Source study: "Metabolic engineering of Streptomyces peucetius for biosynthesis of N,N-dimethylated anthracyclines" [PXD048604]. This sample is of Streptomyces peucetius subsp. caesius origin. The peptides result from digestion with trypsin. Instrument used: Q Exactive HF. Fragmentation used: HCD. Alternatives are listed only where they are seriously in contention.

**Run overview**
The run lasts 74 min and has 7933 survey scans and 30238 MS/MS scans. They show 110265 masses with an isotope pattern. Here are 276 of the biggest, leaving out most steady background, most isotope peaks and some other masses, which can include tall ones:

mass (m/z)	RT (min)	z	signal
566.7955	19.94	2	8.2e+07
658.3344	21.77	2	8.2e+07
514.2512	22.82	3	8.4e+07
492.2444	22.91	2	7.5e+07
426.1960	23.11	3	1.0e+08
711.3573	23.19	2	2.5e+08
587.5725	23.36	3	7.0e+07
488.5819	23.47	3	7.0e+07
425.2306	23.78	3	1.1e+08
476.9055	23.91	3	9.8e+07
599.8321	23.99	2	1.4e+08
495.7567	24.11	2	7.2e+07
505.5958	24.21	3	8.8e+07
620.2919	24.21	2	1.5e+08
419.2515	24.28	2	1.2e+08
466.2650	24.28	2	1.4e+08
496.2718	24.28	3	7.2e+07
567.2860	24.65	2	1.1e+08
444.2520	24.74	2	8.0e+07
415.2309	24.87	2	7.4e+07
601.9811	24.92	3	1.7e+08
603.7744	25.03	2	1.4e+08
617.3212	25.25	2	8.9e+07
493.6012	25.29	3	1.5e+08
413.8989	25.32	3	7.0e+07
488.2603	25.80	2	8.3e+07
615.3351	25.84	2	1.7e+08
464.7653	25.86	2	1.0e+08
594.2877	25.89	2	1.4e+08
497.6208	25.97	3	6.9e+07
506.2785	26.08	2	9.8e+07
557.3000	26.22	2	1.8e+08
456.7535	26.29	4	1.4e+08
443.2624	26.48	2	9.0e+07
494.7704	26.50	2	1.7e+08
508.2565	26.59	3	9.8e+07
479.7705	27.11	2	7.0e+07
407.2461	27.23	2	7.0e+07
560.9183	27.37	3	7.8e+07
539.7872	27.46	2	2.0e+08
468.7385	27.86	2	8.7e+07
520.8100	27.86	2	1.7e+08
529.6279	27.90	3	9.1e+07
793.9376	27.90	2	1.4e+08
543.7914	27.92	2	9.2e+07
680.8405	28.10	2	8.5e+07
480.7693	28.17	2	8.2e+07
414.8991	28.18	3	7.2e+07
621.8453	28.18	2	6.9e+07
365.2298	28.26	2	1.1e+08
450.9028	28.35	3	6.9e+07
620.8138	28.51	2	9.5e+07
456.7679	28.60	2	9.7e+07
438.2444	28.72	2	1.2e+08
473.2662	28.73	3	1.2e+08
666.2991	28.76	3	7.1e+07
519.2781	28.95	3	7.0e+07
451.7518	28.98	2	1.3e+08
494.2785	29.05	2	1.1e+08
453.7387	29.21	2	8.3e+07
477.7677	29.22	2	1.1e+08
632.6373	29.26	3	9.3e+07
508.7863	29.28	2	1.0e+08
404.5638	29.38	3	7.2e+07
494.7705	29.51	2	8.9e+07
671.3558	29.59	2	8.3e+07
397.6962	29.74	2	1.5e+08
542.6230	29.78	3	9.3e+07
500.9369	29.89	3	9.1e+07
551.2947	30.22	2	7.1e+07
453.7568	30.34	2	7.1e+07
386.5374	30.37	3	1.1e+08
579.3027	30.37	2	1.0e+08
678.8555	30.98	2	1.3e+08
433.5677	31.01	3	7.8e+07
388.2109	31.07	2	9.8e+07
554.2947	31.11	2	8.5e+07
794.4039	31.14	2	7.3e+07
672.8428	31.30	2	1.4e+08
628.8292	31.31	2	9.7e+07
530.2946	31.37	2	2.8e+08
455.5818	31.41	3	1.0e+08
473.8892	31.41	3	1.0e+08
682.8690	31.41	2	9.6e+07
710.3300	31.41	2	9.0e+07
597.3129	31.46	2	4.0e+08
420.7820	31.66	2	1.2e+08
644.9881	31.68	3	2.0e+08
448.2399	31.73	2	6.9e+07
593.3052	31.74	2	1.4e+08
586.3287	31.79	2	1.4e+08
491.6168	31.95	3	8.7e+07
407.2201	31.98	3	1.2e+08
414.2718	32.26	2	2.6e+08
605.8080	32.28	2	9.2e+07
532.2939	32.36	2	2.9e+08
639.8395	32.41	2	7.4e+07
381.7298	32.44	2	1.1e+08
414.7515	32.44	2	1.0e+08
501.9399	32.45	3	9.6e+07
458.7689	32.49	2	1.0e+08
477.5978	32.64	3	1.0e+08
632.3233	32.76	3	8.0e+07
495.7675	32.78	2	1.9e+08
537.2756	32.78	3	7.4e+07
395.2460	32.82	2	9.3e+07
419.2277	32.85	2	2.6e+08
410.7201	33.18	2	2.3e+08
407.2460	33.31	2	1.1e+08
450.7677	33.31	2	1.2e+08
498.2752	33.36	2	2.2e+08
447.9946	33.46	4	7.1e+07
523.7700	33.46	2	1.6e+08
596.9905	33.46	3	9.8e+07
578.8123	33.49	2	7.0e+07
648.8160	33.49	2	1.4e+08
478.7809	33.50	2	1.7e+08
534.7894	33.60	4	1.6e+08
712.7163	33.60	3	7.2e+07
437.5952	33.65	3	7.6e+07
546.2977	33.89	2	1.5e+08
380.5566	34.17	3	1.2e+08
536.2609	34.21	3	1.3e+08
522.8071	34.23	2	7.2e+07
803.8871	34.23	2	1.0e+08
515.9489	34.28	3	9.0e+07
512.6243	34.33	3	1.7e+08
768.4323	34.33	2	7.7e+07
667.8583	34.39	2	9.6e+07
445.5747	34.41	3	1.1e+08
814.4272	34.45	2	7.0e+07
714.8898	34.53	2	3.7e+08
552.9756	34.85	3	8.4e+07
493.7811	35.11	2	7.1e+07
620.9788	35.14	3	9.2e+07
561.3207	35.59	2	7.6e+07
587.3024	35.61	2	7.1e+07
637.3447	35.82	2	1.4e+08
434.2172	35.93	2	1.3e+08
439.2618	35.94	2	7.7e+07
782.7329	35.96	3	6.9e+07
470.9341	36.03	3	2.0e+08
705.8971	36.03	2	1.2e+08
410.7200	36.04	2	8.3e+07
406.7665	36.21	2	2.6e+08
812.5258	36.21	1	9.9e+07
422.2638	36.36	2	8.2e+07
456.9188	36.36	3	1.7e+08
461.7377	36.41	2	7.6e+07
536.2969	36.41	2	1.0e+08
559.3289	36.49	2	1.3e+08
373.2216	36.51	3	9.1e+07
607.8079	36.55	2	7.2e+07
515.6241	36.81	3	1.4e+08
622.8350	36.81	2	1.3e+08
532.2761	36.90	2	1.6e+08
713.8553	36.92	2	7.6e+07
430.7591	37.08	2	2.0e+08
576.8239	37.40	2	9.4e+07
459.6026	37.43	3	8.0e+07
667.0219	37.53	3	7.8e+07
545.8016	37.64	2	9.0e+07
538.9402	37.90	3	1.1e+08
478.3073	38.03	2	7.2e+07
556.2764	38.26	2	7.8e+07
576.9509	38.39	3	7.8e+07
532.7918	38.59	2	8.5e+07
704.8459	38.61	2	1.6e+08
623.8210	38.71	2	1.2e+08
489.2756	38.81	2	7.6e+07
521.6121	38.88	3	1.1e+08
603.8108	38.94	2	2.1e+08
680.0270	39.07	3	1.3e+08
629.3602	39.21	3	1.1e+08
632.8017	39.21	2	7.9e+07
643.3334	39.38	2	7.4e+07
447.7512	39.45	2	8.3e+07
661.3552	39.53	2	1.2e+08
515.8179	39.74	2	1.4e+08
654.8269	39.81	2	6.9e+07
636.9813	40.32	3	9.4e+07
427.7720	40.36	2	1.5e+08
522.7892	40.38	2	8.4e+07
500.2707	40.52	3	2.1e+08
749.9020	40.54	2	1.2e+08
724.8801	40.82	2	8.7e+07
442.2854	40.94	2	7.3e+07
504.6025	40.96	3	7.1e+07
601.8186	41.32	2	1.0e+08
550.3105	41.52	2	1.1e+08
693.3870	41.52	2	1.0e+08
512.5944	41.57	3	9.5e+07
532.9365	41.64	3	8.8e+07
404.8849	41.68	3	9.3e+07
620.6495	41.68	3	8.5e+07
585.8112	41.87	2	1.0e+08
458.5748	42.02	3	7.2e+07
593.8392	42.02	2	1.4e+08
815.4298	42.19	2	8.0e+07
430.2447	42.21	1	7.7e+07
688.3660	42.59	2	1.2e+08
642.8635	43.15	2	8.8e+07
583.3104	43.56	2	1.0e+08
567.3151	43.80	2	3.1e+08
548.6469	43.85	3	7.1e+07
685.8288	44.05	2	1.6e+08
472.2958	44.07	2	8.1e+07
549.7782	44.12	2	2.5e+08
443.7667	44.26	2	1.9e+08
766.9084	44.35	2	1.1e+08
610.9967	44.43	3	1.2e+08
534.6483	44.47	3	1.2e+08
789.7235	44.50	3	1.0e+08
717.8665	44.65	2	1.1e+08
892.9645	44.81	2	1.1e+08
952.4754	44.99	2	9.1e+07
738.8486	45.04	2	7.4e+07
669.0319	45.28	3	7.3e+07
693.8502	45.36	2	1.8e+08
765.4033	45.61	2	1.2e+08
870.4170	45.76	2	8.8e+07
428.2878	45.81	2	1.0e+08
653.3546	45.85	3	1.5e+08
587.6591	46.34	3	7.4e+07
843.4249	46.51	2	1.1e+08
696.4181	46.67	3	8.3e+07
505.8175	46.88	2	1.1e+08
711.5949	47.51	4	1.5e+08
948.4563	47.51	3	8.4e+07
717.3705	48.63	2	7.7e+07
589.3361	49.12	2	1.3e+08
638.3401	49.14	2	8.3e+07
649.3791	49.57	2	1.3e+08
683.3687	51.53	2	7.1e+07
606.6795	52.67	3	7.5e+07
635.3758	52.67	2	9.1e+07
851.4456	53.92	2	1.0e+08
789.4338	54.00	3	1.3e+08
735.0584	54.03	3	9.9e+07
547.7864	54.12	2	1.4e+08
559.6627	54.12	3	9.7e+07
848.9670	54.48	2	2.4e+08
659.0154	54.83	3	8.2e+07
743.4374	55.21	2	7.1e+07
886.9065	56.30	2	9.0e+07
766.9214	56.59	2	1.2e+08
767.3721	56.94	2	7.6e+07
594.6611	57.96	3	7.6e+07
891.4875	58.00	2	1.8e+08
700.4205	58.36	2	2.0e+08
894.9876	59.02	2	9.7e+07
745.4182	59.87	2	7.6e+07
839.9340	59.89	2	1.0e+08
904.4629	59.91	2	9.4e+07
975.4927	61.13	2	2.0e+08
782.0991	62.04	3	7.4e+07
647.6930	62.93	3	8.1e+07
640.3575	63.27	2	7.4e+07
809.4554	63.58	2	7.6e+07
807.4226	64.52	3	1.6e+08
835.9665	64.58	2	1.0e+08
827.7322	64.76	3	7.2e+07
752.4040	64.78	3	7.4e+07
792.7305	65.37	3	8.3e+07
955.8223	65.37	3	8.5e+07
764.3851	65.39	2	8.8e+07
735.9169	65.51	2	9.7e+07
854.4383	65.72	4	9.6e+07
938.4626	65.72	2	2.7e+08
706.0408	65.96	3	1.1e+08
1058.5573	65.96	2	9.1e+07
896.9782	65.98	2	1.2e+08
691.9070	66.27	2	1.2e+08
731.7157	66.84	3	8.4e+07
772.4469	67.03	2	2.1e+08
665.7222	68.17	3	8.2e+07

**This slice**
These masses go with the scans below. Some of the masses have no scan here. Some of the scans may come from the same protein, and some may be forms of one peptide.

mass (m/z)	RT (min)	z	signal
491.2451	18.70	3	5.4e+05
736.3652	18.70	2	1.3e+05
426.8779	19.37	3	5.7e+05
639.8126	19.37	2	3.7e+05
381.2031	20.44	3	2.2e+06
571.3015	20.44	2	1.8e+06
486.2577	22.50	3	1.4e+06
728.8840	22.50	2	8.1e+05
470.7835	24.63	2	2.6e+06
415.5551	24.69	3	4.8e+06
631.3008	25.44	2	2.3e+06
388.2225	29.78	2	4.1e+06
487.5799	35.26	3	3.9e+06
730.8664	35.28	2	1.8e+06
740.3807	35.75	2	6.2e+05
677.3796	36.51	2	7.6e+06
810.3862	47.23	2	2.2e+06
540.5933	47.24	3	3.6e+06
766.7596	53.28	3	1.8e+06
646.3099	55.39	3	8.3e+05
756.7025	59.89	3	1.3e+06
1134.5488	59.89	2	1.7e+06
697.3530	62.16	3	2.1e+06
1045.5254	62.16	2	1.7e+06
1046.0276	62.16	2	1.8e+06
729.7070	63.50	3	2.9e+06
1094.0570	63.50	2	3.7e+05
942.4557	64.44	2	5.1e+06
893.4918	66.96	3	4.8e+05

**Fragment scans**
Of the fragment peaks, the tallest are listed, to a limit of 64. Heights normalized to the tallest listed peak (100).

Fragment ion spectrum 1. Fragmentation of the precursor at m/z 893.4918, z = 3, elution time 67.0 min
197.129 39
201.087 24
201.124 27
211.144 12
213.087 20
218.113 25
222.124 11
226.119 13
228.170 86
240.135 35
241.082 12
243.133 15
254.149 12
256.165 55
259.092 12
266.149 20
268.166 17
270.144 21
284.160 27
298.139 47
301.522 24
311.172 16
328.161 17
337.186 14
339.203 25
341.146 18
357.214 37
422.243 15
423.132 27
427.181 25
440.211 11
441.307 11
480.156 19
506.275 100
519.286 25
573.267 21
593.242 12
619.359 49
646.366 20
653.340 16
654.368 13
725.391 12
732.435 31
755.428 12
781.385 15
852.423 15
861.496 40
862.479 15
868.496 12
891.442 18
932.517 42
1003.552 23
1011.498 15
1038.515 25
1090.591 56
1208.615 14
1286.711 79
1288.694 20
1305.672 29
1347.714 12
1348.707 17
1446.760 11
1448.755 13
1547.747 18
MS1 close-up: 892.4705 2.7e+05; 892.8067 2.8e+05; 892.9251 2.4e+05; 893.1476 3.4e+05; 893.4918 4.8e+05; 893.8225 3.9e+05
Match: SLVTSLATLN(deam)GLGYPVSAAELLPYAR isolated at M+1
P(correct): 0.85
Alternative assignments: none found
Annotated peaks: 506.275 y4; 1286.711 y12; 1090.591 y10; 619.359 y5; 932.517 y8; 861.496 y7; 732.435 y6; 201.124 b2; 284.160 internal-PVS; 1003.552 y9; 266.149 internal-PVS-H2O; 422.243 y7-H2O^2; 725.391 y13^2; 755.428 b8-H2O

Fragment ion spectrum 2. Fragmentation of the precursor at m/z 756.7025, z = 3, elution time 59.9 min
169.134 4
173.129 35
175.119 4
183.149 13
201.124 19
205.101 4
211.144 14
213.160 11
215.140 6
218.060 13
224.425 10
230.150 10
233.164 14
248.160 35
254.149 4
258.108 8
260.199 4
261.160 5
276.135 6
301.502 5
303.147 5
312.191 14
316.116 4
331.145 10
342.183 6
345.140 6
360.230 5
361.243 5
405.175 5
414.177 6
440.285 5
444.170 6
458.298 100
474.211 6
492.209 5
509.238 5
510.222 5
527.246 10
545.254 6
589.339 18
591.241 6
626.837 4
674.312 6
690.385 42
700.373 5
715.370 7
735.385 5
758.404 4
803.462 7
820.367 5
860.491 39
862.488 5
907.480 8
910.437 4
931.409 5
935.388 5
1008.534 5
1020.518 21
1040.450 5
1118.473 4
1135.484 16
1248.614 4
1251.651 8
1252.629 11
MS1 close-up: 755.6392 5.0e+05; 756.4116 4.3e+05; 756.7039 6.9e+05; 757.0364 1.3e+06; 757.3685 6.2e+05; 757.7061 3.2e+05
Match: SIGTDAFQEADIC(cam)GITMPITK
P(correct): 0.99
Alternative assignments: none found
Annotated peaks: 458.298 y4; 690.385 y6; 860.491 y8; 173.129 a2; 248.160 y2; 1020.518 y9; 201.124 b2; 589.339 y5; 1135.484 b11; 312.191 internal-PIT; 211.144 internal-PI; 183.149 internal-PI-CO; 218.060 internal-C(cam)G; 331.145 internal-IC(cam)G; 230.150 a3; 527.246 b6-H2O; 258.108 internal-QE; 803.462 y7; 444.170 internal-QEAD; 545.254 b6; 342.183 internal-MPI; 276.135 internal-FQ; 674.312 b7-H2O; 474.211 b5; 215.140 internal-IT; 345.140 internal-GTDA; 440.285 y4-H2O; 405.175 internal-FQE; 931.409 b9-H2O; 361.243 y3; 1118.473 b11-NH3; 1248.614 y11

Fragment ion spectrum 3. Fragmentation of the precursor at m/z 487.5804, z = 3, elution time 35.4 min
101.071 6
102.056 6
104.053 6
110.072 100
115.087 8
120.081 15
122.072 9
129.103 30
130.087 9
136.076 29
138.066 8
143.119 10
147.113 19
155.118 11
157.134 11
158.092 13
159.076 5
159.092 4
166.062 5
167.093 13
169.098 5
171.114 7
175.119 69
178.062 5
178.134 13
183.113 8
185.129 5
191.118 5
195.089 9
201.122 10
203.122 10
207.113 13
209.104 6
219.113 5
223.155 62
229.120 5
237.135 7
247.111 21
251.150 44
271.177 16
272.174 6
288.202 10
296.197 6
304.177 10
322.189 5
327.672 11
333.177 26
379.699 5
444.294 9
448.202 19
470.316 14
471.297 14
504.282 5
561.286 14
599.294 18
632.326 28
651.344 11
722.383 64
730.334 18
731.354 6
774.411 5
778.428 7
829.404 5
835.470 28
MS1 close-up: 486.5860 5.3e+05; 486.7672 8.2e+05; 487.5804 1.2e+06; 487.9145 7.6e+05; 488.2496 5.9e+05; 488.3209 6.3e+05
Match: AYVHAGMVALDGEK
P(correct): 0.99
Alternative assignments: none found
Annotated peaks: 110.072 immonium H; 129.103 y1-H2O; 136.076 immonium Y; 632.326 y6; 333.177 y3; 448.202 y4; 147.113 y1; 730.334 b7; 599.294 b6; 561.286 y5; 207.113 a2; 167.093 y3^2; 130.087 y1-NH3; 104.053 immonium M; 102.056 immonium E; 829.404 b8

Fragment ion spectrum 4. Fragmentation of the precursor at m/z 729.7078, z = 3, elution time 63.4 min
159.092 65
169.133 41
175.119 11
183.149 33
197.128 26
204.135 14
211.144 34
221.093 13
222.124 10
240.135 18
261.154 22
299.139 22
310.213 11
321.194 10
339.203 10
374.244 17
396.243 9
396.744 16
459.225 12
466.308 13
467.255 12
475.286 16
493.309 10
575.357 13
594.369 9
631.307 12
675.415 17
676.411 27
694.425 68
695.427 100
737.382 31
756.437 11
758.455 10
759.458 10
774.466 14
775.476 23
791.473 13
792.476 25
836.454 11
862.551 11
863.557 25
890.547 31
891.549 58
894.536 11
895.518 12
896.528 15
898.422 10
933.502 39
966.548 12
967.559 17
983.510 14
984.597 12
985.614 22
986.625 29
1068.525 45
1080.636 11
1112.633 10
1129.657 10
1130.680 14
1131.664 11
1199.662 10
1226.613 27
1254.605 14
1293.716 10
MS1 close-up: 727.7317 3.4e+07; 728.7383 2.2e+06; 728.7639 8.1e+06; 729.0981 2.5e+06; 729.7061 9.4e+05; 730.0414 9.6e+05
Match: YYFRPGNIGWPVFDTAVGK
P(correct): 0.90
Alternative assignments: none found
Annotated peaks: 159.092 immonium W; 1068.525 b9; 933.502 y9; 737.382 y7; 1226.613 a10; 299.139 a2; 374.244 y4; 475.286 y5; 204.135 y2; 1254.605 b10; 631.307 internal-PVFDTA; 467.255 y9^2; 459.225 internal-PVFD; 836.454 y8; 898.422 b7

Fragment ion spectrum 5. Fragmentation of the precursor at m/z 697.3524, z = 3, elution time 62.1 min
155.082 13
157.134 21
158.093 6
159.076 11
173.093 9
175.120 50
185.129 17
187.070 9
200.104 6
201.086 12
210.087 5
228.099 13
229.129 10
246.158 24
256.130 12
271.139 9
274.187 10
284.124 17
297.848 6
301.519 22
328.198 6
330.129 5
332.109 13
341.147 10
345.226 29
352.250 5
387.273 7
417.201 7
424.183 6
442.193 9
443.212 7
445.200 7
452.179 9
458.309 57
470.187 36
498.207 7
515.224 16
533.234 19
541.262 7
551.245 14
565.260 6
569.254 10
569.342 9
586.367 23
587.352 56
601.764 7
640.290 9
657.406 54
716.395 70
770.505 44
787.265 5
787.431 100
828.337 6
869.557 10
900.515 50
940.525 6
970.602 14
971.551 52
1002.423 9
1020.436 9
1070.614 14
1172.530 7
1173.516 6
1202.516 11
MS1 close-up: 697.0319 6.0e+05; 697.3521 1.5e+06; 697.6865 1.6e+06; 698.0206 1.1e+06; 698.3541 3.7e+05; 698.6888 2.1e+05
Match: GTSFGTPGEGEVALAEEIVAR
P(correct): 0.99
Alternative assignments: none found
From: Glutamate-1-semialdehyde 2,1-aminomutase (hemL, A0ABY6IBV6)
Annotated peaks: 787.431 y7; 716.395 y6; 458.309 y4; 587.352 y5; 971.551 y9; 900.515 y8; 175.120 y1; 470.187 internal-PGEGE; 345.226 y3; 246.158 y2; 157.134 internal-AL-CO; 533.234 b6-H2O; 284.124 internal-PGE; 185.129 internal-AL; 1070.614 y10; 551.245 b6; 155.082 internal-PG; 228.099 b3-H2O; 201.086 internal-AE; 256.130 internal-GTP; 159.076 b2; 569.254 internal-PGEGEV; 341.147 internal-PGEG; 229.129 y2-NH3; 1002.423 b11-H2O; 1020.436 b11; 173.093 internal-AE-CO; 569.342 y5-H2O; 187.070 internal-GE; 443.212 internal-LAEE; 1172.530 b13-H2O; 158.093 y1-NH3; 328.198 y3-NH3; 330.129 internal-AEE

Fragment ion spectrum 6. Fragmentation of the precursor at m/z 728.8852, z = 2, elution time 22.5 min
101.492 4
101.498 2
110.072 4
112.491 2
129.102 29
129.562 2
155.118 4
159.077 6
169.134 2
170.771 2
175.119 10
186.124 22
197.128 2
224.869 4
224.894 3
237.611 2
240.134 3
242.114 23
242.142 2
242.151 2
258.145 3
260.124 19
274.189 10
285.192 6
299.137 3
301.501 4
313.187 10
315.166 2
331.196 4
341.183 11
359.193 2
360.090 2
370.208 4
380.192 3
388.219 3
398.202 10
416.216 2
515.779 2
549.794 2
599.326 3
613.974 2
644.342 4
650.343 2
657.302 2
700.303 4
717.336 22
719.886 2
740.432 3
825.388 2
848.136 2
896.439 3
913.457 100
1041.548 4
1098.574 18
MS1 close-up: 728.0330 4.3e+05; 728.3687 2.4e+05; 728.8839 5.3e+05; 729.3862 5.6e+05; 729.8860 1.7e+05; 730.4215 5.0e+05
Match: TGTVGKPVPGC(cam)EVR
P(correct): 0.99
Alternative assignments: none found
Annotated peaks: 913.457 y8; 242.114 b3-H2O; 186.124 internal-GK; 717.336 y6; 260.124 b3; 1098.574 y10; 341.183 b4-H2O; 398.202 b5-H2O; 175.119 y1; 274.189 y2; 159.077 b2; 285.192 internal-VGK; 331.196 a4; 1041.548 y9; 700.303 y6-NH3; 599.326 y11^2; 896.439 y8-NH3; 740.432 b8; 240.134 internal-GTV-H2O; 388.219 a5; 258.145 internal-GTV; 315.166 internal-GTVG; 359.193 b4; 549.794 y10^2; 169.134 internal-PV-CO; 197.128 internal-PV; 416.216 b5

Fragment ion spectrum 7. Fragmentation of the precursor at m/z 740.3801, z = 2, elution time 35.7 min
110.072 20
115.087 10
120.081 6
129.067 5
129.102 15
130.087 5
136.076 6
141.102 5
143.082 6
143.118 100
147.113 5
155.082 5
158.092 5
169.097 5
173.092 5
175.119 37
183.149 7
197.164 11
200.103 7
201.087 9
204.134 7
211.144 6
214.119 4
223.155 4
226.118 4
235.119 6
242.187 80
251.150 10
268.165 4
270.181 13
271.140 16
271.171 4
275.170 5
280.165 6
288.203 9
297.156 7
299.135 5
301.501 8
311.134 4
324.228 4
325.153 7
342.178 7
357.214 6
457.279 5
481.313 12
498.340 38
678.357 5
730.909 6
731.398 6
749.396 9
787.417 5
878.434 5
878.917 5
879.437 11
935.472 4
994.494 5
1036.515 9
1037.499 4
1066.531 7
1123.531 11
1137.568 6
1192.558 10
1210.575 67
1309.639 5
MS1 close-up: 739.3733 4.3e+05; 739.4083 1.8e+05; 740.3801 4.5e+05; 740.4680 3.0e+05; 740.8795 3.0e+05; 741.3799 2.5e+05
Match: (cam)-LVSSGTEATMSAIR
P(correct): 0.85
Alternative assignments: none found
From: Glutamate-1-semialdehyde 2,1-aminomutase (hemL, A0ABY6IBV6)
Annotated peaks: 143.118 a1; 242.187 a2; 1210.575 y12; 175.119 y1; 270.181 b2; 1123.531 y11; 1192.558 b12; 1036.515 y10; 201.087 internal-EA; 288.203 y2; 749.396 y7; 357.214 b3; 731.398 y7-H2O; 878.434 y8; 158.092 y1-NH3; 1309.639 y13; 173.092 internal-AT; 678.357 y6; 155.082 internal-AT-H2O; 271.171 y2-NH3

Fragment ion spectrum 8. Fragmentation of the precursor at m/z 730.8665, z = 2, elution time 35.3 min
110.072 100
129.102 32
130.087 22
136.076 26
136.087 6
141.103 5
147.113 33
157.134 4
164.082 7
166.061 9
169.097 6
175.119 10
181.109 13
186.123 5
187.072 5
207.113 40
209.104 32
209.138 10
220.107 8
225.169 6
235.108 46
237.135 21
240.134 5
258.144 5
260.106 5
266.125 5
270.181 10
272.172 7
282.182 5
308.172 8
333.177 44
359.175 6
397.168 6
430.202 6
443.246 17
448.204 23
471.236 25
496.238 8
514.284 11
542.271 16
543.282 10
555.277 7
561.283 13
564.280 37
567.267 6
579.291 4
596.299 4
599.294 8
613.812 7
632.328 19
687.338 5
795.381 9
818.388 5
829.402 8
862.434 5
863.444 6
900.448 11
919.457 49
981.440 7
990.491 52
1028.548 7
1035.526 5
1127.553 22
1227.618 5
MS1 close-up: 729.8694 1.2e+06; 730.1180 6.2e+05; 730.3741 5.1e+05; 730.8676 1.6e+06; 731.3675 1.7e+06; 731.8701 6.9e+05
The same neutral mass as scan 3, in a different charge state and at about the same time. The peaks in common include that scan's b6, b8, y1, y3, y4, y5 and y6.
Match: AYVHAGMVALDGEK
P(correct): 0.99
Alternative assignments: none found
Annotated peaks: 110.072 immonium H; 990.491 y10; 919.457 y9; 235.108 b2; 333.177 y3; 207.113 a2; 564.280 y11^2; 147.113 y1; 209.104 internal-HA; 129.102 y1-H2O; 136.076 immonium Y; 471.236 b4; 448.204 y4; 130.087 y1-NH3; 1127.553 y11; 237.135 internal-VH; 632.328 y6; 542.271 b5; 181.109 internal-HA-CO; 561.283 y5; 900.448 b9; 209.138 internal-VH-CO; 543.282 y5-H2O; 829.402 b8; 308.172 internal-VHA; 599.294 b6; 613.812 y12^2; 555.277 y11-H2O^2; 359.175 internal-AGMV; 397.168 internal-HAGM; 863.444 y8 iso1; 862.434 y8; 266.125 internal-HAG; 260.106 internal-AGM; 258.144 y2-H2O; 187.072 internal-GE

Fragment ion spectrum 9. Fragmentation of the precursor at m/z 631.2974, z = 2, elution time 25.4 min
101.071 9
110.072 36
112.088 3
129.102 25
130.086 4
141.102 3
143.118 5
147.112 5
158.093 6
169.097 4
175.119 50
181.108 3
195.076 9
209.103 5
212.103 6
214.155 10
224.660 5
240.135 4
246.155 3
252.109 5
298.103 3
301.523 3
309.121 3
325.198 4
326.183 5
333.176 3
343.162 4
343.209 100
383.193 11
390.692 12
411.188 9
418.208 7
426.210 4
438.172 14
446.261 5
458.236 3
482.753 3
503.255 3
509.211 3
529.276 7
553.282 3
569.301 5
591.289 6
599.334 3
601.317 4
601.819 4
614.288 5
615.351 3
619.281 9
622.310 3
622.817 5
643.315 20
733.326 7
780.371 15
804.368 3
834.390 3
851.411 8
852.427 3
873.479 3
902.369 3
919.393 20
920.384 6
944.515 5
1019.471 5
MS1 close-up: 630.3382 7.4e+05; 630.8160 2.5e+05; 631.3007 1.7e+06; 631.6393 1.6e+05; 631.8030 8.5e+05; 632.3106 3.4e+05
Match: (pyro)-QADLAHNADPAR
P(correct): 0.90
Alternative assignments: none found
From: HD domain-containing protein (OGH68_11955, A0ABY6I558)
Annotated peaks: 343.209 y3; 175.119 y1; 110.072 immonium H; 643.315 y6; 919.393 b9; 780.371 y7; 438.172 internal-HNAD; 390.692 y7^2; 383.193 a4; 101.071 immonium Q; 619.281 b6; 411.188 b4; 851.411 y8; 733.326 b7; 529.276 y5; 158.093 y1-NH3; 591.289 a6; 209.103 internal-AH; 252.109 internal-HN; 326.183 y3-NH3; 169.097 internal-PA; 426.210 y8^2; 325.198 y3-H2O; 804.368 b8; 141.102 internal-PA-CO; 181.108 internal-AH-CO; 112.088 immonium R-NH3; 902.369 b9-NH3; 834.390 y8-NH3; 458.236 y4; 298.103 b3; 482.753 y9^2; 246.155 y2

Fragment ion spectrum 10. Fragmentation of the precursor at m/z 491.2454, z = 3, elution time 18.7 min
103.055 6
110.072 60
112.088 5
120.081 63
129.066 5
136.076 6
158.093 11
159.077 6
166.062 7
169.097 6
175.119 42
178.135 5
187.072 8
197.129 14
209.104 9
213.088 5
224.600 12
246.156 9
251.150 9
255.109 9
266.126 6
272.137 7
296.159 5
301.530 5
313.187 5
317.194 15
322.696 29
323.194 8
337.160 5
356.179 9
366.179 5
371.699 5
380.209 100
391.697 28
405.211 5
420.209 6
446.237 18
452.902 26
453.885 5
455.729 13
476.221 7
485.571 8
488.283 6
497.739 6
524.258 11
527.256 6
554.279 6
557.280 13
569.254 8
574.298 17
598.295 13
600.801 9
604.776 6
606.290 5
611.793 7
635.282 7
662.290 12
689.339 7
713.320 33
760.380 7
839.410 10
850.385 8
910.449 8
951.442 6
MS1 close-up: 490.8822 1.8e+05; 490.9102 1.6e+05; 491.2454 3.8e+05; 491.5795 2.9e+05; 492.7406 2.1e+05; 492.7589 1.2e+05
Match: DRSPAADDREIAR
P(correct): 0.99
Alternative assignments: none found
Annotated peaks: 380.209 y6^2; 175.119 y1; 713.320 b7; 322.696 y5^2; 452.902 y12^3; 598.295 b6; 557.280 y10^2; 158.093 y1-NH3; 255.109 b2-NH3; 600.801 y11^2; 246.156 y2; 485.571 precursor-NH3^3; 272.137 b2; 488.283 y4; 527.256 b5; 371.699 y6-NH3^2; 112.088 immonium R-NH3

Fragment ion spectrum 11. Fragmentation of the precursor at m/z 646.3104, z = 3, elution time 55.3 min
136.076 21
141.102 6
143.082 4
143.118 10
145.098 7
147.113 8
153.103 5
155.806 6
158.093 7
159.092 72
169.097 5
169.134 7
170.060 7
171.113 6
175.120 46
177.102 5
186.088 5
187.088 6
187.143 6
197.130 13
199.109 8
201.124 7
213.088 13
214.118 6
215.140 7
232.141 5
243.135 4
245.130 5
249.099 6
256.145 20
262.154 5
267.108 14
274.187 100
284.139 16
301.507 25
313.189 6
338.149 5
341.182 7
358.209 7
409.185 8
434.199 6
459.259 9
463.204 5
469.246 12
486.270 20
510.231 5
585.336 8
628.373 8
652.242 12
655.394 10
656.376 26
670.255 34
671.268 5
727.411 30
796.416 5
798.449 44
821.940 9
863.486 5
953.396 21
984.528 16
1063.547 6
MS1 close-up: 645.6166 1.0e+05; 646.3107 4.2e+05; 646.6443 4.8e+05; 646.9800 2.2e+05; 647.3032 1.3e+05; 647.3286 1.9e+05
Match: HEAATC(cam)PWWAAAVPDVR
P(correct): 0.99
Alternative assignments: none found
Annotated peaks: 274.187 y2; 159.092 immonium W; 175.120 y1; 798.449 y8; 670.255 b6; 727.411 y7; 656.376 y6; 953.396 b8; 256.145 internal-PW-CO; 486.270 y4; 984.528 y9; 284.139 internal-PW; 267.108 b2; 213.088 internal-PD; 197.130 internal-VP; 469.246 y4-NH3; 143.118 internal-AV-CO; 585.336 y5; 409.185 b4; 169.134 internal-VP-CO; 158.093 y1-NH3; 249.099 b2-H2O; 214.118 internal-AAA; 171.113 internal-AV; 313.189 internal-AAAV; 510.231 b5; 338.149 b3; 143.082 internal-AA

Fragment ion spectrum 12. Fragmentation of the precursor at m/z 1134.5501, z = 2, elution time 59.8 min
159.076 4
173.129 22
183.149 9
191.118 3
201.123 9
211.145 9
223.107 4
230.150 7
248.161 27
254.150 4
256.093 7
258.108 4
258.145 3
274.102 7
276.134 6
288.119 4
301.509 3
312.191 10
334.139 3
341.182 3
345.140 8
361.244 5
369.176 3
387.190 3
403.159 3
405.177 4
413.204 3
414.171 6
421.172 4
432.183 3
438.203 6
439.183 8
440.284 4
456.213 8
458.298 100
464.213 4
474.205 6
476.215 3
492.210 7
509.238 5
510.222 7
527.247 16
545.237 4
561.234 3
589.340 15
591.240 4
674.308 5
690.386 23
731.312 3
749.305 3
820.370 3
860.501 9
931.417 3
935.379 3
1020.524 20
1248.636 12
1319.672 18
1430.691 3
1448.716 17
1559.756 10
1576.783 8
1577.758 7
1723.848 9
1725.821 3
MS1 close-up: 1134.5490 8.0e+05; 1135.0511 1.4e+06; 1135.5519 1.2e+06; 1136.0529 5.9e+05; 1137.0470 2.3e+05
The same neutral mass as scan 2, at another charge and at about the same time. The peaks in common include scan 2's y2, y3, y4, y5, y6, y8, y9 and y11.
Match: SIGTDAFQEADIC(cam)GITMPITK
P(correct): 0.99
Alternative assignments: none found
Annotated peaks: 458.298 y4; 248.161 y2; 690.386 y6; 173.129 a2; 1020.524 y9; 1319.672 y12; 1448.716 y13; 527.247 b6-H2O; 589.340 y5; 1248.636 y11; 1559.756 y14-NH3; 312.191 internal-PIT; 201.123 b2; 183.149 internal-PI-CO; 860.501 y8; 1723.848 y15; 211.145 internal-PI; 345.140 internal-GTDA; 456.213 b5-H2O; 1576.783 y14; 274.102 internal-GTD; 230.150 a3; 256.093 internal-GTD-H2O; 276.134 internal-FQ; 361.244 y3; 258.108 internal-QE; 159.076 internal-GT; 405.177 internal-FQE; 440.284 y4-H2O; 288.119 internal-TDA; 258.145 b3; 1430.691 y13-H2O; 476.215 internal-AFQE; 931.417 b9-H2O; 387.190 internal-IGTD; 341.182 b4-H2O; 334.139 internal-DAF

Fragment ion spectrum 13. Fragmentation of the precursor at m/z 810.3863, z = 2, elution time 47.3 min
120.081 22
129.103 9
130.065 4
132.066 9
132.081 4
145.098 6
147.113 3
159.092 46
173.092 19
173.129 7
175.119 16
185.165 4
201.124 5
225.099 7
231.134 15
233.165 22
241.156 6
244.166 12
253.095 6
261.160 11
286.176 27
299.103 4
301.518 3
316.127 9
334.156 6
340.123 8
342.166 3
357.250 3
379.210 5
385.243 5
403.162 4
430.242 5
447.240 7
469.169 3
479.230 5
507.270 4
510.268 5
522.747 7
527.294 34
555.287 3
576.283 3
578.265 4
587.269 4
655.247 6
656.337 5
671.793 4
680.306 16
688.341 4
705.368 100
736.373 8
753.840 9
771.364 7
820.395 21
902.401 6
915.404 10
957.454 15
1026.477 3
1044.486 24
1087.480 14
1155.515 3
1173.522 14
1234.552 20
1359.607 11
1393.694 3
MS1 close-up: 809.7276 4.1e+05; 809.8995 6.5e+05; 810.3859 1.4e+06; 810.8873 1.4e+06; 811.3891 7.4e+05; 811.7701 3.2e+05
Match: LFWESHDPTQGFR
P(correct): 0.99
Alternative assignments: none found
From: Peptide methionine sulfoxide reductase MsrA (msrA, A0ABY6IAP7)
Annotated peaks: 705.368 y6; 159.092 immonium W; 1044.486 y9; 120.081 immonium F; 233.165 a2; 820.395 y7; 680.306 y11^2; 175.119 y1; 957.454 y8; 1173.522 y10; 261.160 b2; 1359.607 y11; 915.404 b7; 316.127 internal-WE; 753.840 y12^2; 340.123 internal-SHD; 447.240 b3; 522.747 y9^2; 225.099 internal-SH; 334.156 internal-FW; 253.095 internal-HD; 479.230 y8^2; 379.210 y3; 587.269 y10^2; 403.162 internal-WES; 671.793 y11-NH3^2; 507.270 y4; 578.265 y10-H2O^2; 688.341 y6-NH3; 576.283 b4; 1026.477 y9-H2O; 469.169 internal-ESHD; 1155.515 y10-H2O

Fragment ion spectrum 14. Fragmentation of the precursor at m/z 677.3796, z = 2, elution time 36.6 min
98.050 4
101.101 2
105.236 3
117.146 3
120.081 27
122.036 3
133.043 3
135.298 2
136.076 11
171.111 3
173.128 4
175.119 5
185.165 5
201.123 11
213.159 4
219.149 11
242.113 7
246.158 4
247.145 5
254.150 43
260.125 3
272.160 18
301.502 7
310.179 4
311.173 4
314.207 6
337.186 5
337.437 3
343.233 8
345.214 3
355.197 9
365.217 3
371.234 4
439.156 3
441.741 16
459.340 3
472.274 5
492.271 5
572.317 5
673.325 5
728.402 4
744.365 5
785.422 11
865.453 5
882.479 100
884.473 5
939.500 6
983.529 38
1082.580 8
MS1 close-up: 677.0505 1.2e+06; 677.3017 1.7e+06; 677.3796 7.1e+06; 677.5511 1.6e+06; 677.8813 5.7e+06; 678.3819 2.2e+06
Match: ASLVTPGGVNSPVR
P(correct): 0.99
Alternative assignments: none found
From: Glutamate-1-semialdehyde 2,1-aminomutase (hemL, A0ABY6IBV6)
Annotated peaks: 882.479 y9; 254.150 b3-H2O; 983.529 b11; 272.160 b3; 441.741 y9^2; 201.123 internal-SL; 785.422 y8; 355.197 internal-VTPG; 1082.580 y11; 343.233 a4; 314.207 internal-LVT; 175.119 y1; 492.271 y10^2; 185.165 internal-LV-CO; 865.453 y9-NH3; 572.317 y5; 472.274 b5; 213.159 internal-LV; 173.128 internal-SL-CO; 728.402 y7; 311.173 internal-PGGV; 371.234 b4

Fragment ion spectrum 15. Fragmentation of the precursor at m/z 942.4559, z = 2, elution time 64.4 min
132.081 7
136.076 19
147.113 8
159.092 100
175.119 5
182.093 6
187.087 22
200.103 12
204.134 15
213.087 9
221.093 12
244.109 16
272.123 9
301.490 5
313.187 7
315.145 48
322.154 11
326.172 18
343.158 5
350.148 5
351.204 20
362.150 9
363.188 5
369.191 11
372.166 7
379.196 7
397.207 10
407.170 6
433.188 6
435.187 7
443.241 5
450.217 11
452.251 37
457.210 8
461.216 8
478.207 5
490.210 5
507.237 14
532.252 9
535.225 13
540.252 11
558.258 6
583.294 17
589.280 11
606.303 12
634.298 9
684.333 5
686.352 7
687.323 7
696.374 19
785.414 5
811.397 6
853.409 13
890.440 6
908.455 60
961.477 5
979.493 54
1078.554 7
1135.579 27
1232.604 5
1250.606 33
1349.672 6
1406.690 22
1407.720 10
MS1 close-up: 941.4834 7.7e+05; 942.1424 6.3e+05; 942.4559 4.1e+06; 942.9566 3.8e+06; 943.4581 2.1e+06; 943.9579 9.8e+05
Match: AGWYGVDGVAPDLMTFGK
P(correct): 0.99
Alternative assignments: none found
From: Glutamate-1-semialdehyde 2,1-aminomutase (hemL, A0ABY6IBV6)
Annotated peaks: 159.092 immonium W; 908.455 y8; 979.493 y9; 315.145 b3; 452.251 y4; 1250.606 y12; 1135.579 y11; 1406.690 y14; 351.204 y3; 696.374 y6; 136.076 immonium Y; 326.172 internal-PDL; 583.294 y5; 244.109 internal-GW; 204.134 y2; 507.237 a5; 535.225 b5; 221.093 internal-YG; 606.303 a6; 322.154 internal-WY-CO; 450.217 a4; 397.207 internal-APDL; 272.123 internal-GVD; 213.087 internal-PD; 634.298 b6; 457.210 internal-PDLM; 147.113 y1; 1078.554 y10; 435.187 internal-YGVD; 1349.672 y13; 558.258 internal-PDLMT; 811.397 y7; 407.170 internal-GWY; 890.440 y8-H2O; 478.207 b4; 961.477 y9-H2O; 350.148 internal-WY; 1232.604 y12-H2O; 343.158 internal-DGVA

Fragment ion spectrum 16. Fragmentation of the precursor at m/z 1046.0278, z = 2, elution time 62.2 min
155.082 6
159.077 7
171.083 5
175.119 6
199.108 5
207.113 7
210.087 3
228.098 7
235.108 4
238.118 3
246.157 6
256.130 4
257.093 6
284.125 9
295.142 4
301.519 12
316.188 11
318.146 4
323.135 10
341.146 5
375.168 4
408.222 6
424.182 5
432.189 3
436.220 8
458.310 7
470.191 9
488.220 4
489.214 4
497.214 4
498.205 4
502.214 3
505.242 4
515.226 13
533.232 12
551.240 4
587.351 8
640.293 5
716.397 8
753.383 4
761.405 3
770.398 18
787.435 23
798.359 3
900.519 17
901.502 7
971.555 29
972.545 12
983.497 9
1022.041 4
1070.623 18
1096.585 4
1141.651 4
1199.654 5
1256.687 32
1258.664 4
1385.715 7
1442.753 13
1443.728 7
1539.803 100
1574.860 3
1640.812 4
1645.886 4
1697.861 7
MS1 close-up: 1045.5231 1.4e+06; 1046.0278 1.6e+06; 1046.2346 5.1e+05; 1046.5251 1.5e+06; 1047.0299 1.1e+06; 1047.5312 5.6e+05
Match: GTSFGTPGEGEVALAEEIVAR isolated at M+1
P(correct): 0.99
Alternative assignments: none found
From: Glutamate-1-semialdehyde 2,1-aminomutase (hemL, A0ABY6IBV6)
Annotated peaks: 1539.803 y15; 1256.687 y12; 971.555 y9; 787.435 y7; 770.398 y15^2; 1070.623 y10; 900.519 y8; 1442.753 y14; 533.232 b6-H2O; 470.191 internal-PGEGE; 284.125 internal-PGE; 587.351 y5; 716.397 y6; 159.077 b2; 207.113 internal-SF-CO; 458.310 y4; 1697.861 y17; 1385.715 y13; 228.098 b3-H2O; 175.119 y1; 246.157 y2; 155.082 internal-PG; 1199.654 y11; 199.108 internal-TP; 341.146 internal-PGEG; 235.108 internal-SF; 551.240 b6; 256.130 internal-GTP; 375.168 b4-H2O; 432.189 b5-H2O; 761.405 y15-H2O^2; 238.118 internal-GTP-H2O

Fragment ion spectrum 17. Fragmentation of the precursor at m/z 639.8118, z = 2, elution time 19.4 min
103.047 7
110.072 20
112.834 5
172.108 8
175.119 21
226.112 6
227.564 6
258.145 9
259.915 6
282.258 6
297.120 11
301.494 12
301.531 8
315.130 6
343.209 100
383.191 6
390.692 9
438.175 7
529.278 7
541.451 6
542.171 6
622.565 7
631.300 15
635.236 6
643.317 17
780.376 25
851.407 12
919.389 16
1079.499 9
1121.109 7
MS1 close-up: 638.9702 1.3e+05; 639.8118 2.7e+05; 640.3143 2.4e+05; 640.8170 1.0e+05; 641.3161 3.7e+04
Against scan 9, the neutral mass is about 17.03 Da heavier. Recurring here: that scan's y1, y3, y5, y6, y7, y7^2 and y8. Moved by the same mass: that scan's b3 to 315.130.
Match: QADLAHNADPAR
P(correct): 0.99
Alternative assignments: none found
From: HD domain-containing protein (OGH68_11955, A0ABY6I558)
Annotated peaks: 343.209 y3; 780.376 y7; 175.119 y1; 110.072 immonium H; 643.317 y6; 919.389 b9-NH3; 631.300 precursor-NH3^2; 851.407 y8; 297.120 b3-H2O; 390.692 y7^2; 172.108 a2; 529.278 y5; 438.175 internal-HNAD; 315.130 b3

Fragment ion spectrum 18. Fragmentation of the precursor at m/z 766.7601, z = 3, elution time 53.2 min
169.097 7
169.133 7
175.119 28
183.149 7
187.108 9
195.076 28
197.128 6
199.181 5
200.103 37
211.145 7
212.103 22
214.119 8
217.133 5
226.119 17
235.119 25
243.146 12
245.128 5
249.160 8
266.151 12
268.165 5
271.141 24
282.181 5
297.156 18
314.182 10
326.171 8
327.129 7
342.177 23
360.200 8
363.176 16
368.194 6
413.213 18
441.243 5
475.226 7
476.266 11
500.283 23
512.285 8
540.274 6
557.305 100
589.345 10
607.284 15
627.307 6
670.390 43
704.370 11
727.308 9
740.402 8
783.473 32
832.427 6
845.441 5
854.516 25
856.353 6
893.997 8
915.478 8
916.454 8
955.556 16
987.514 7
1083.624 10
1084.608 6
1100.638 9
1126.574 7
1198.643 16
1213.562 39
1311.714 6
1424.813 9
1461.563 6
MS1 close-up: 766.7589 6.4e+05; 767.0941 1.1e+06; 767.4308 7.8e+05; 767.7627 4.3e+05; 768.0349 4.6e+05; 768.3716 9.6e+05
Match: AGAAAAVPHQLIDQTALLGPVER
P(correct): 0.99
Alternative assignments: none found
Annotated peaks: 557.305 y5; 670.390 y6; 200.103 b3; 783.473 y7; 175.119 y1; 235.119 internal-PH; 854.516 y8; 271.141 b4; 342.177 b5; 500.283 y4; 413.213 b6; 955.556 y9; 1198.643 y11; 363.176 internal-PHQ; 243.146 a4; 704.370 internal-PHQLID; 476.266 internal-PHQL; 1083.624 y10; 314.182 a5; 589.345 internal-PHQLI; 1424.813 y13; 512.285 b7; 214.119 internal-AAA; 893.997 y16^2; 326.171 internal-PVE; 169.133 internal-VP-CO; 197.128 internal-VP; 540.274 y5-NH3; 268.165 internal-AVP

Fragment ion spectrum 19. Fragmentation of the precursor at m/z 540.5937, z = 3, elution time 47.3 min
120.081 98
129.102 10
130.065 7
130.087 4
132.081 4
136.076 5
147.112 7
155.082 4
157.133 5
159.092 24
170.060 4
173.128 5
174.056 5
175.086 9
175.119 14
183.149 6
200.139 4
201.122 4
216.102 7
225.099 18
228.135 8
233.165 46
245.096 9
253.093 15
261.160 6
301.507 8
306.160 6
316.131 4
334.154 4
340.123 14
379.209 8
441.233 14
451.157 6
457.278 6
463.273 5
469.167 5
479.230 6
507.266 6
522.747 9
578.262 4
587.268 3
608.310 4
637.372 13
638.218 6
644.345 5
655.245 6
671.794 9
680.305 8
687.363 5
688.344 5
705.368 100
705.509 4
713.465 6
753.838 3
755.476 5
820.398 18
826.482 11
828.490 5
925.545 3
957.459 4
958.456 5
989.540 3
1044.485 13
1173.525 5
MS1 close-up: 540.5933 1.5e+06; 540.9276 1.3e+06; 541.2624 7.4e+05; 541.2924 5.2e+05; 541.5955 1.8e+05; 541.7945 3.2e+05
Same neutral mass as scan 13, at another charge and at about the same time. Recurring here: that scan's y8, y8^2, y9, y9^2, y10, y10^2, y11^2 and y12^2.
Match: LFWESHDPTQGFR
P(correct): 0.99
Alternative assignments: none found
From: Peptide methionine sulfoxide reductase MsrA (msrA, A0ABY6IAP7)
Annotated peaks: 705.368 y6; 120.081 immonium F; 233.165 a2; 159.092 immonium W; 225.099 internal-SH; 820.398 y7; 253.093 internal-HD; 175.119 y1; 340.123 internal-SHD; 1044.485 y9; 671.794 y11-NH3^2; 522.747 y9^2; 379.209 y3; 680.305 y11^2; 507.266 y4; 479.230 y8^2; 261.160 b2; 306.160 internal-FW-CO; 1173.525 y10; 688.344 y6-NH3; 469.167 internal-ESHD; 687.363 y6-H2O; 958.456 y8 iso1; 608.310 y5; 957.459 y8; 334.154 internal-FW; 316.131 internal-WE; 578.262 y10-H2O^2; 753.838 y12^2; 587.268 y10^2

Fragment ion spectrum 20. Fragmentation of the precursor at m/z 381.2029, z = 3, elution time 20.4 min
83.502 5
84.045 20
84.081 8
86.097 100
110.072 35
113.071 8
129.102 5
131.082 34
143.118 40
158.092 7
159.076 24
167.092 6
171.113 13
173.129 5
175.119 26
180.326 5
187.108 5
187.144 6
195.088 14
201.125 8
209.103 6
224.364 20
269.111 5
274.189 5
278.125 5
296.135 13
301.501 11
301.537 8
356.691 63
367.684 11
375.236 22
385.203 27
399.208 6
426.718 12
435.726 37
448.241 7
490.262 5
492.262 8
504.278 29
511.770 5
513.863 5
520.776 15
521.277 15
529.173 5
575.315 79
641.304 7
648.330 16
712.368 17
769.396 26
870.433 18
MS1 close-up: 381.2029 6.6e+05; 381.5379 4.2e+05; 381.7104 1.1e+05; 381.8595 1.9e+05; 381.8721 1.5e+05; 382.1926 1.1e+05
Match: TGLTGHAETVR
P(correct): 0.99
Alternative assignments: none found
From: Peptide methionine sulfoxide reductase MsrA (msrA, A0ABY6IAP7)
Annotated peaks: 86.097 immonium L/I; 575.315 y5; 356.691 y6^2; 143.118 internal-GL-CO; 435.726 y8^2; 110.072 immonium H; 131.082 a2; 504.278 y4; 385.203 y7^2; 175.119 y1; 769.396 y7; 159.076 b2; 375.236 y3; 84.045 immonium E-H2O; 870.433 y8; 712.368 y6; 521.277 y10^2 iso1; 520.776 y10^2; 195.088 internal-GH; 296.135 internal-TGH; 171.113 internal-GL; 426.718 y8-H2O^2; 492.262 y9^2; 201.125 internal-TV; 158.092 y1-NH3; 167.092 internal-GH-CO; 209.103 internal-HA; 173.129 internal-TV-CO; 278.125 internal-TGH-H2O; 274.189 y2; 511.770 y10-H2O^2

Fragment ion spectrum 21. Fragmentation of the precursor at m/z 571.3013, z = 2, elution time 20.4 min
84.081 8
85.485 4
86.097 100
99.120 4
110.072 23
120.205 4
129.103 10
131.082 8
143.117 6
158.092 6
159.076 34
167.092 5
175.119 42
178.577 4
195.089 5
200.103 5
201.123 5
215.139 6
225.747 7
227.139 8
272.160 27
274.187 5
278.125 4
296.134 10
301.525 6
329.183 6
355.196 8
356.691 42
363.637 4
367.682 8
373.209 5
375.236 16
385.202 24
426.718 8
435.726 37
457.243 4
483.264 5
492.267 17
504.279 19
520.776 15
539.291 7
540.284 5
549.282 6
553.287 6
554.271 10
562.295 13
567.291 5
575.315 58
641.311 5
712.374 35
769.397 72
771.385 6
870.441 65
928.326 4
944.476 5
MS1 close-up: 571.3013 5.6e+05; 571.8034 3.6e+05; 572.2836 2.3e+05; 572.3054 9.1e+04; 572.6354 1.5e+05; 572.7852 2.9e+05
Same neutral mass as scan 20, in a different charge state and at about the same time. The peaks in common include scan 20's y6, y6^2, y7, y7^2, y8, y8^2, y9^2 and y10^2.
Match: TGLTGHAETVR
P(correct): 0.99
Alternative assignments: none found
From: Peptide methionine sulfoxide reductase MsrA (msrA, A0ABY6IAP7)
Annotated peaks: 86.097 immonium L/I; 769.397 y7; 870.441 y8; 575.315 y5; 175.119 y1; 356.691 y6^2; 435.726 y8^2; 712.374 y6; 159.076 b2; 272.160 b3; 385.202 y7^2; 110.072 immonium H; 504.279 y4; 492.267 y9^2; 375.236 y3; 520.776 y10^2; 562.295 precursor-H2O^2; 296.134 internal-TGH; 426.718 y8-H2O^2; 131.082 a2; 355.196 b4-H2O; 539.291 a6; 329.183 internal-GLTG; 215.139 internal-LT; 158.092 y1-NH3; 549.282 b6-H2O; 373.209 b4; 483.264 y9-H2O^2; 567.291 b6; 167.092 internal-GH-CO; 274.187 y2; 195.089 internal-GH; 201.123 internal-TV; 278.125 internal-TGH-H2O

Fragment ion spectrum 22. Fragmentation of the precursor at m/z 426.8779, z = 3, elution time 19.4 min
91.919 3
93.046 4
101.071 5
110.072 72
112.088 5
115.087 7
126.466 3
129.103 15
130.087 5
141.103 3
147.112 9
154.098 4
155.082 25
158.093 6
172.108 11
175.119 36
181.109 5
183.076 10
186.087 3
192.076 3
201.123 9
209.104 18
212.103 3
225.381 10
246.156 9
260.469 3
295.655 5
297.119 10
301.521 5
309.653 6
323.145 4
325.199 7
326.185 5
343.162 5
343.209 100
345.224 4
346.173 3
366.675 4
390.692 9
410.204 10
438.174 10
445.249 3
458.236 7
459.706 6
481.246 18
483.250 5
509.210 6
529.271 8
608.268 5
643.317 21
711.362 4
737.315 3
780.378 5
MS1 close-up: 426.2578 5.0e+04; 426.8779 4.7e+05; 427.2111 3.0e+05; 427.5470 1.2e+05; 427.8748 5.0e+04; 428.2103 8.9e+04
Same neutral mass as scan 17, in a different charge state and at about the same time. Shared peaks include scan 17's y1, y3, y5, y6, y7 and y7^2.
Match: QADLAHNADPAR
P(correct): 0.99
Alternative assignments: none found
From: HD domain-containing protein (OGH68_11955, A0ABY6I558)
Annotated peaks: 343.209 y3; 110.072 immonium H; 175.119 y1; 643.317 y6; 481.246 b5-H2O; 209.104 internal-AH; 172.108 y3^2; 297.119 b3-H2O; 410.204 b4-H2O; 183.076 b2-NH3; 438.174 internal-HNAD; 246.156 y2; 390.692 y7^2; 529.271 y5; 458.236 y4; 325.199 y3-H2O; 309.653 b6-H2O^2; 459.706 b9-H2O^2; 158.093 y1-NH3; 326.185 y3-NH3; 181.109 internal-AH-CO; 112.088 immonium R-NH3; 101.071 a1; 780.378 y7; 366.675 b7-H2O^2; 323.145 internal-AHN; 186.087 internal-NA

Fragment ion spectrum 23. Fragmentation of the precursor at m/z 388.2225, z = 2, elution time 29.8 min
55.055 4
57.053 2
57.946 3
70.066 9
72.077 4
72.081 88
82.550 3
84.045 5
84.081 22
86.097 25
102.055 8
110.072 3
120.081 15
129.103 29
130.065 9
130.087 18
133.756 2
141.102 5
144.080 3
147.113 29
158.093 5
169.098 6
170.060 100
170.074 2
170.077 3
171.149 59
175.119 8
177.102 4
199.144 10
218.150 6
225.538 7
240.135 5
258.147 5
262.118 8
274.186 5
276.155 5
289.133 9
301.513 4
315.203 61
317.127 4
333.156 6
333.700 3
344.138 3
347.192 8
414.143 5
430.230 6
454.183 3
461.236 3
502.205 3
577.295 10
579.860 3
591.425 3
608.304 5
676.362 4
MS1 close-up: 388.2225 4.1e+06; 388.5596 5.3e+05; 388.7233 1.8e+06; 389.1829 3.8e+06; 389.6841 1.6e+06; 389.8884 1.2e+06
Match: VVFDPAK
P(correct): 0.99
Alternative assignments: none found
From: Peptide methionine sulfoxide reductase MsrA (msrA, A0ABY6IAP7)
Annotated peaks: 72.081 immonium V; 315.203 y3; 171.149 a2; 129.103 y1-H2O; 147.113 y1; 84.081 immonium K-NH3; 130.087 y1-NH3; 120.081 immonium F; 577.295 y5; 199.144 b2; 70.066 immonium P; 430.230 y4; 169.098 internal-PA; 218.150 y2; 141.102 internal-PA-CO; 676.362 y6; 461.236 b4

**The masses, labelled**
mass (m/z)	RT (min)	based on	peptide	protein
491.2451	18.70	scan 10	DRSPAADDREIAR	-
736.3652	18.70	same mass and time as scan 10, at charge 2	DRSPAADDREIAR	-
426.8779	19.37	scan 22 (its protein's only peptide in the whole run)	QADLAHNADPAR	HD domain-containing protein (A0ABY6I558) (rests on one peptide)
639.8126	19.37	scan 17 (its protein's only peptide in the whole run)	QADLAHNADPAR	HD domain-containing protein (A0ABY6I558) (rests on one peptide)
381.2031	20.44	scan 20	TGLTGHAETVR	msrA
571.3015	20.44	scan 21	TGLTGHAETVR	msrA
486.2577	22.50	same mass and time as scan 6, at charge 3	TGTVGKPVPGC(cam)EVR	-
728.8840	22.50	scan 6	TGTVGKPVPGC(cam)EVR	-
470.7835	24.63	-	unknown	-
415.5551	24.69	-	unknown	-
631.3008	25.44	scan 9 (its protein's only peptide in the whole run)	(pyro)-QADLAHNADPAR	HD domain-containing protein (A0ABY6I558) (rests on one peptide)
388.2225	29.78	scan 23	VVFDPAK	msrA
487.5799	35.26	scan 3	AYVHAGMVALDGEK	-
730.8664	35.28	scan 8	AYVHAGMVALDGEK	-
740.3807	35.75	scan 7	(cam)-LVSSGTEATMSAIR	hemL
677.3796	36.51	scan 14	ASLVTPGGVNSPVR	hemL
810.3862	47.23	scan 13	LFWESHDPTQGFR	msrA
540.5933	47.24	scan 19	LFWESHDPTQGFR	msrA
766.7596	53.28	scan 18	AGAAAAVPHQLIDQTALLGPVER	-
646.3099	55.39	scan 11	HEAATC(cam)PWWAAAVPDVR	-
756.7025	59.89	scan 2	SIGTDAFQEADIC(cam)GITMPITK	-
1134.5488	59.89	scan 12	SIGTDAFQEADIC(cam)GITMPITK	-
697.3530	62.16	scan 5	GTSFGTPGEGEVALAEEIVAR	hemL
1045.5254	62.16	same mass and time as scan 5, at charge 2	GTSFGTPGEGEVALAEEIVAR	hemL
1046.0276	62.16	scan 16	GTSFGTPGEGEVALAEEIVAR isolated at M+1	hemL
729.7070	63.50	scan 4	YYFRPGNIGWPVFDTAVGK	-
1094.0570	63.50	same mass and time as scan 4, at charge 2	YYFRPGNIGWPVFDTAVGK	-
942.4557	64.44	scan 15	AGWYGVDGVAPDLMTFGK	hemL
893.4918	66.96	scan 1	SLVTSLATLN(deam)GLGYPVSAAELLPYAR isolated at M+1	-

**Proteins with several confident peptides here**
- Scans 5, 7, 14, 15 and 16: 4 peptides of Glutamate-1-semialdehyde 2,1-aminomutase (hemL, A0ABY6IBV6). These scans cover residues 20-33, 91-111, 120-133 and 257-274 of its 438 residues.
- Scans 13, 19, 20, 21 and 23: 3 peptides of Peptide methionine sulfoxide reductase MsrA (msrA, A0ABY6IAP7). These scans cover residues 92-109 and 118-130 of its 222 residues.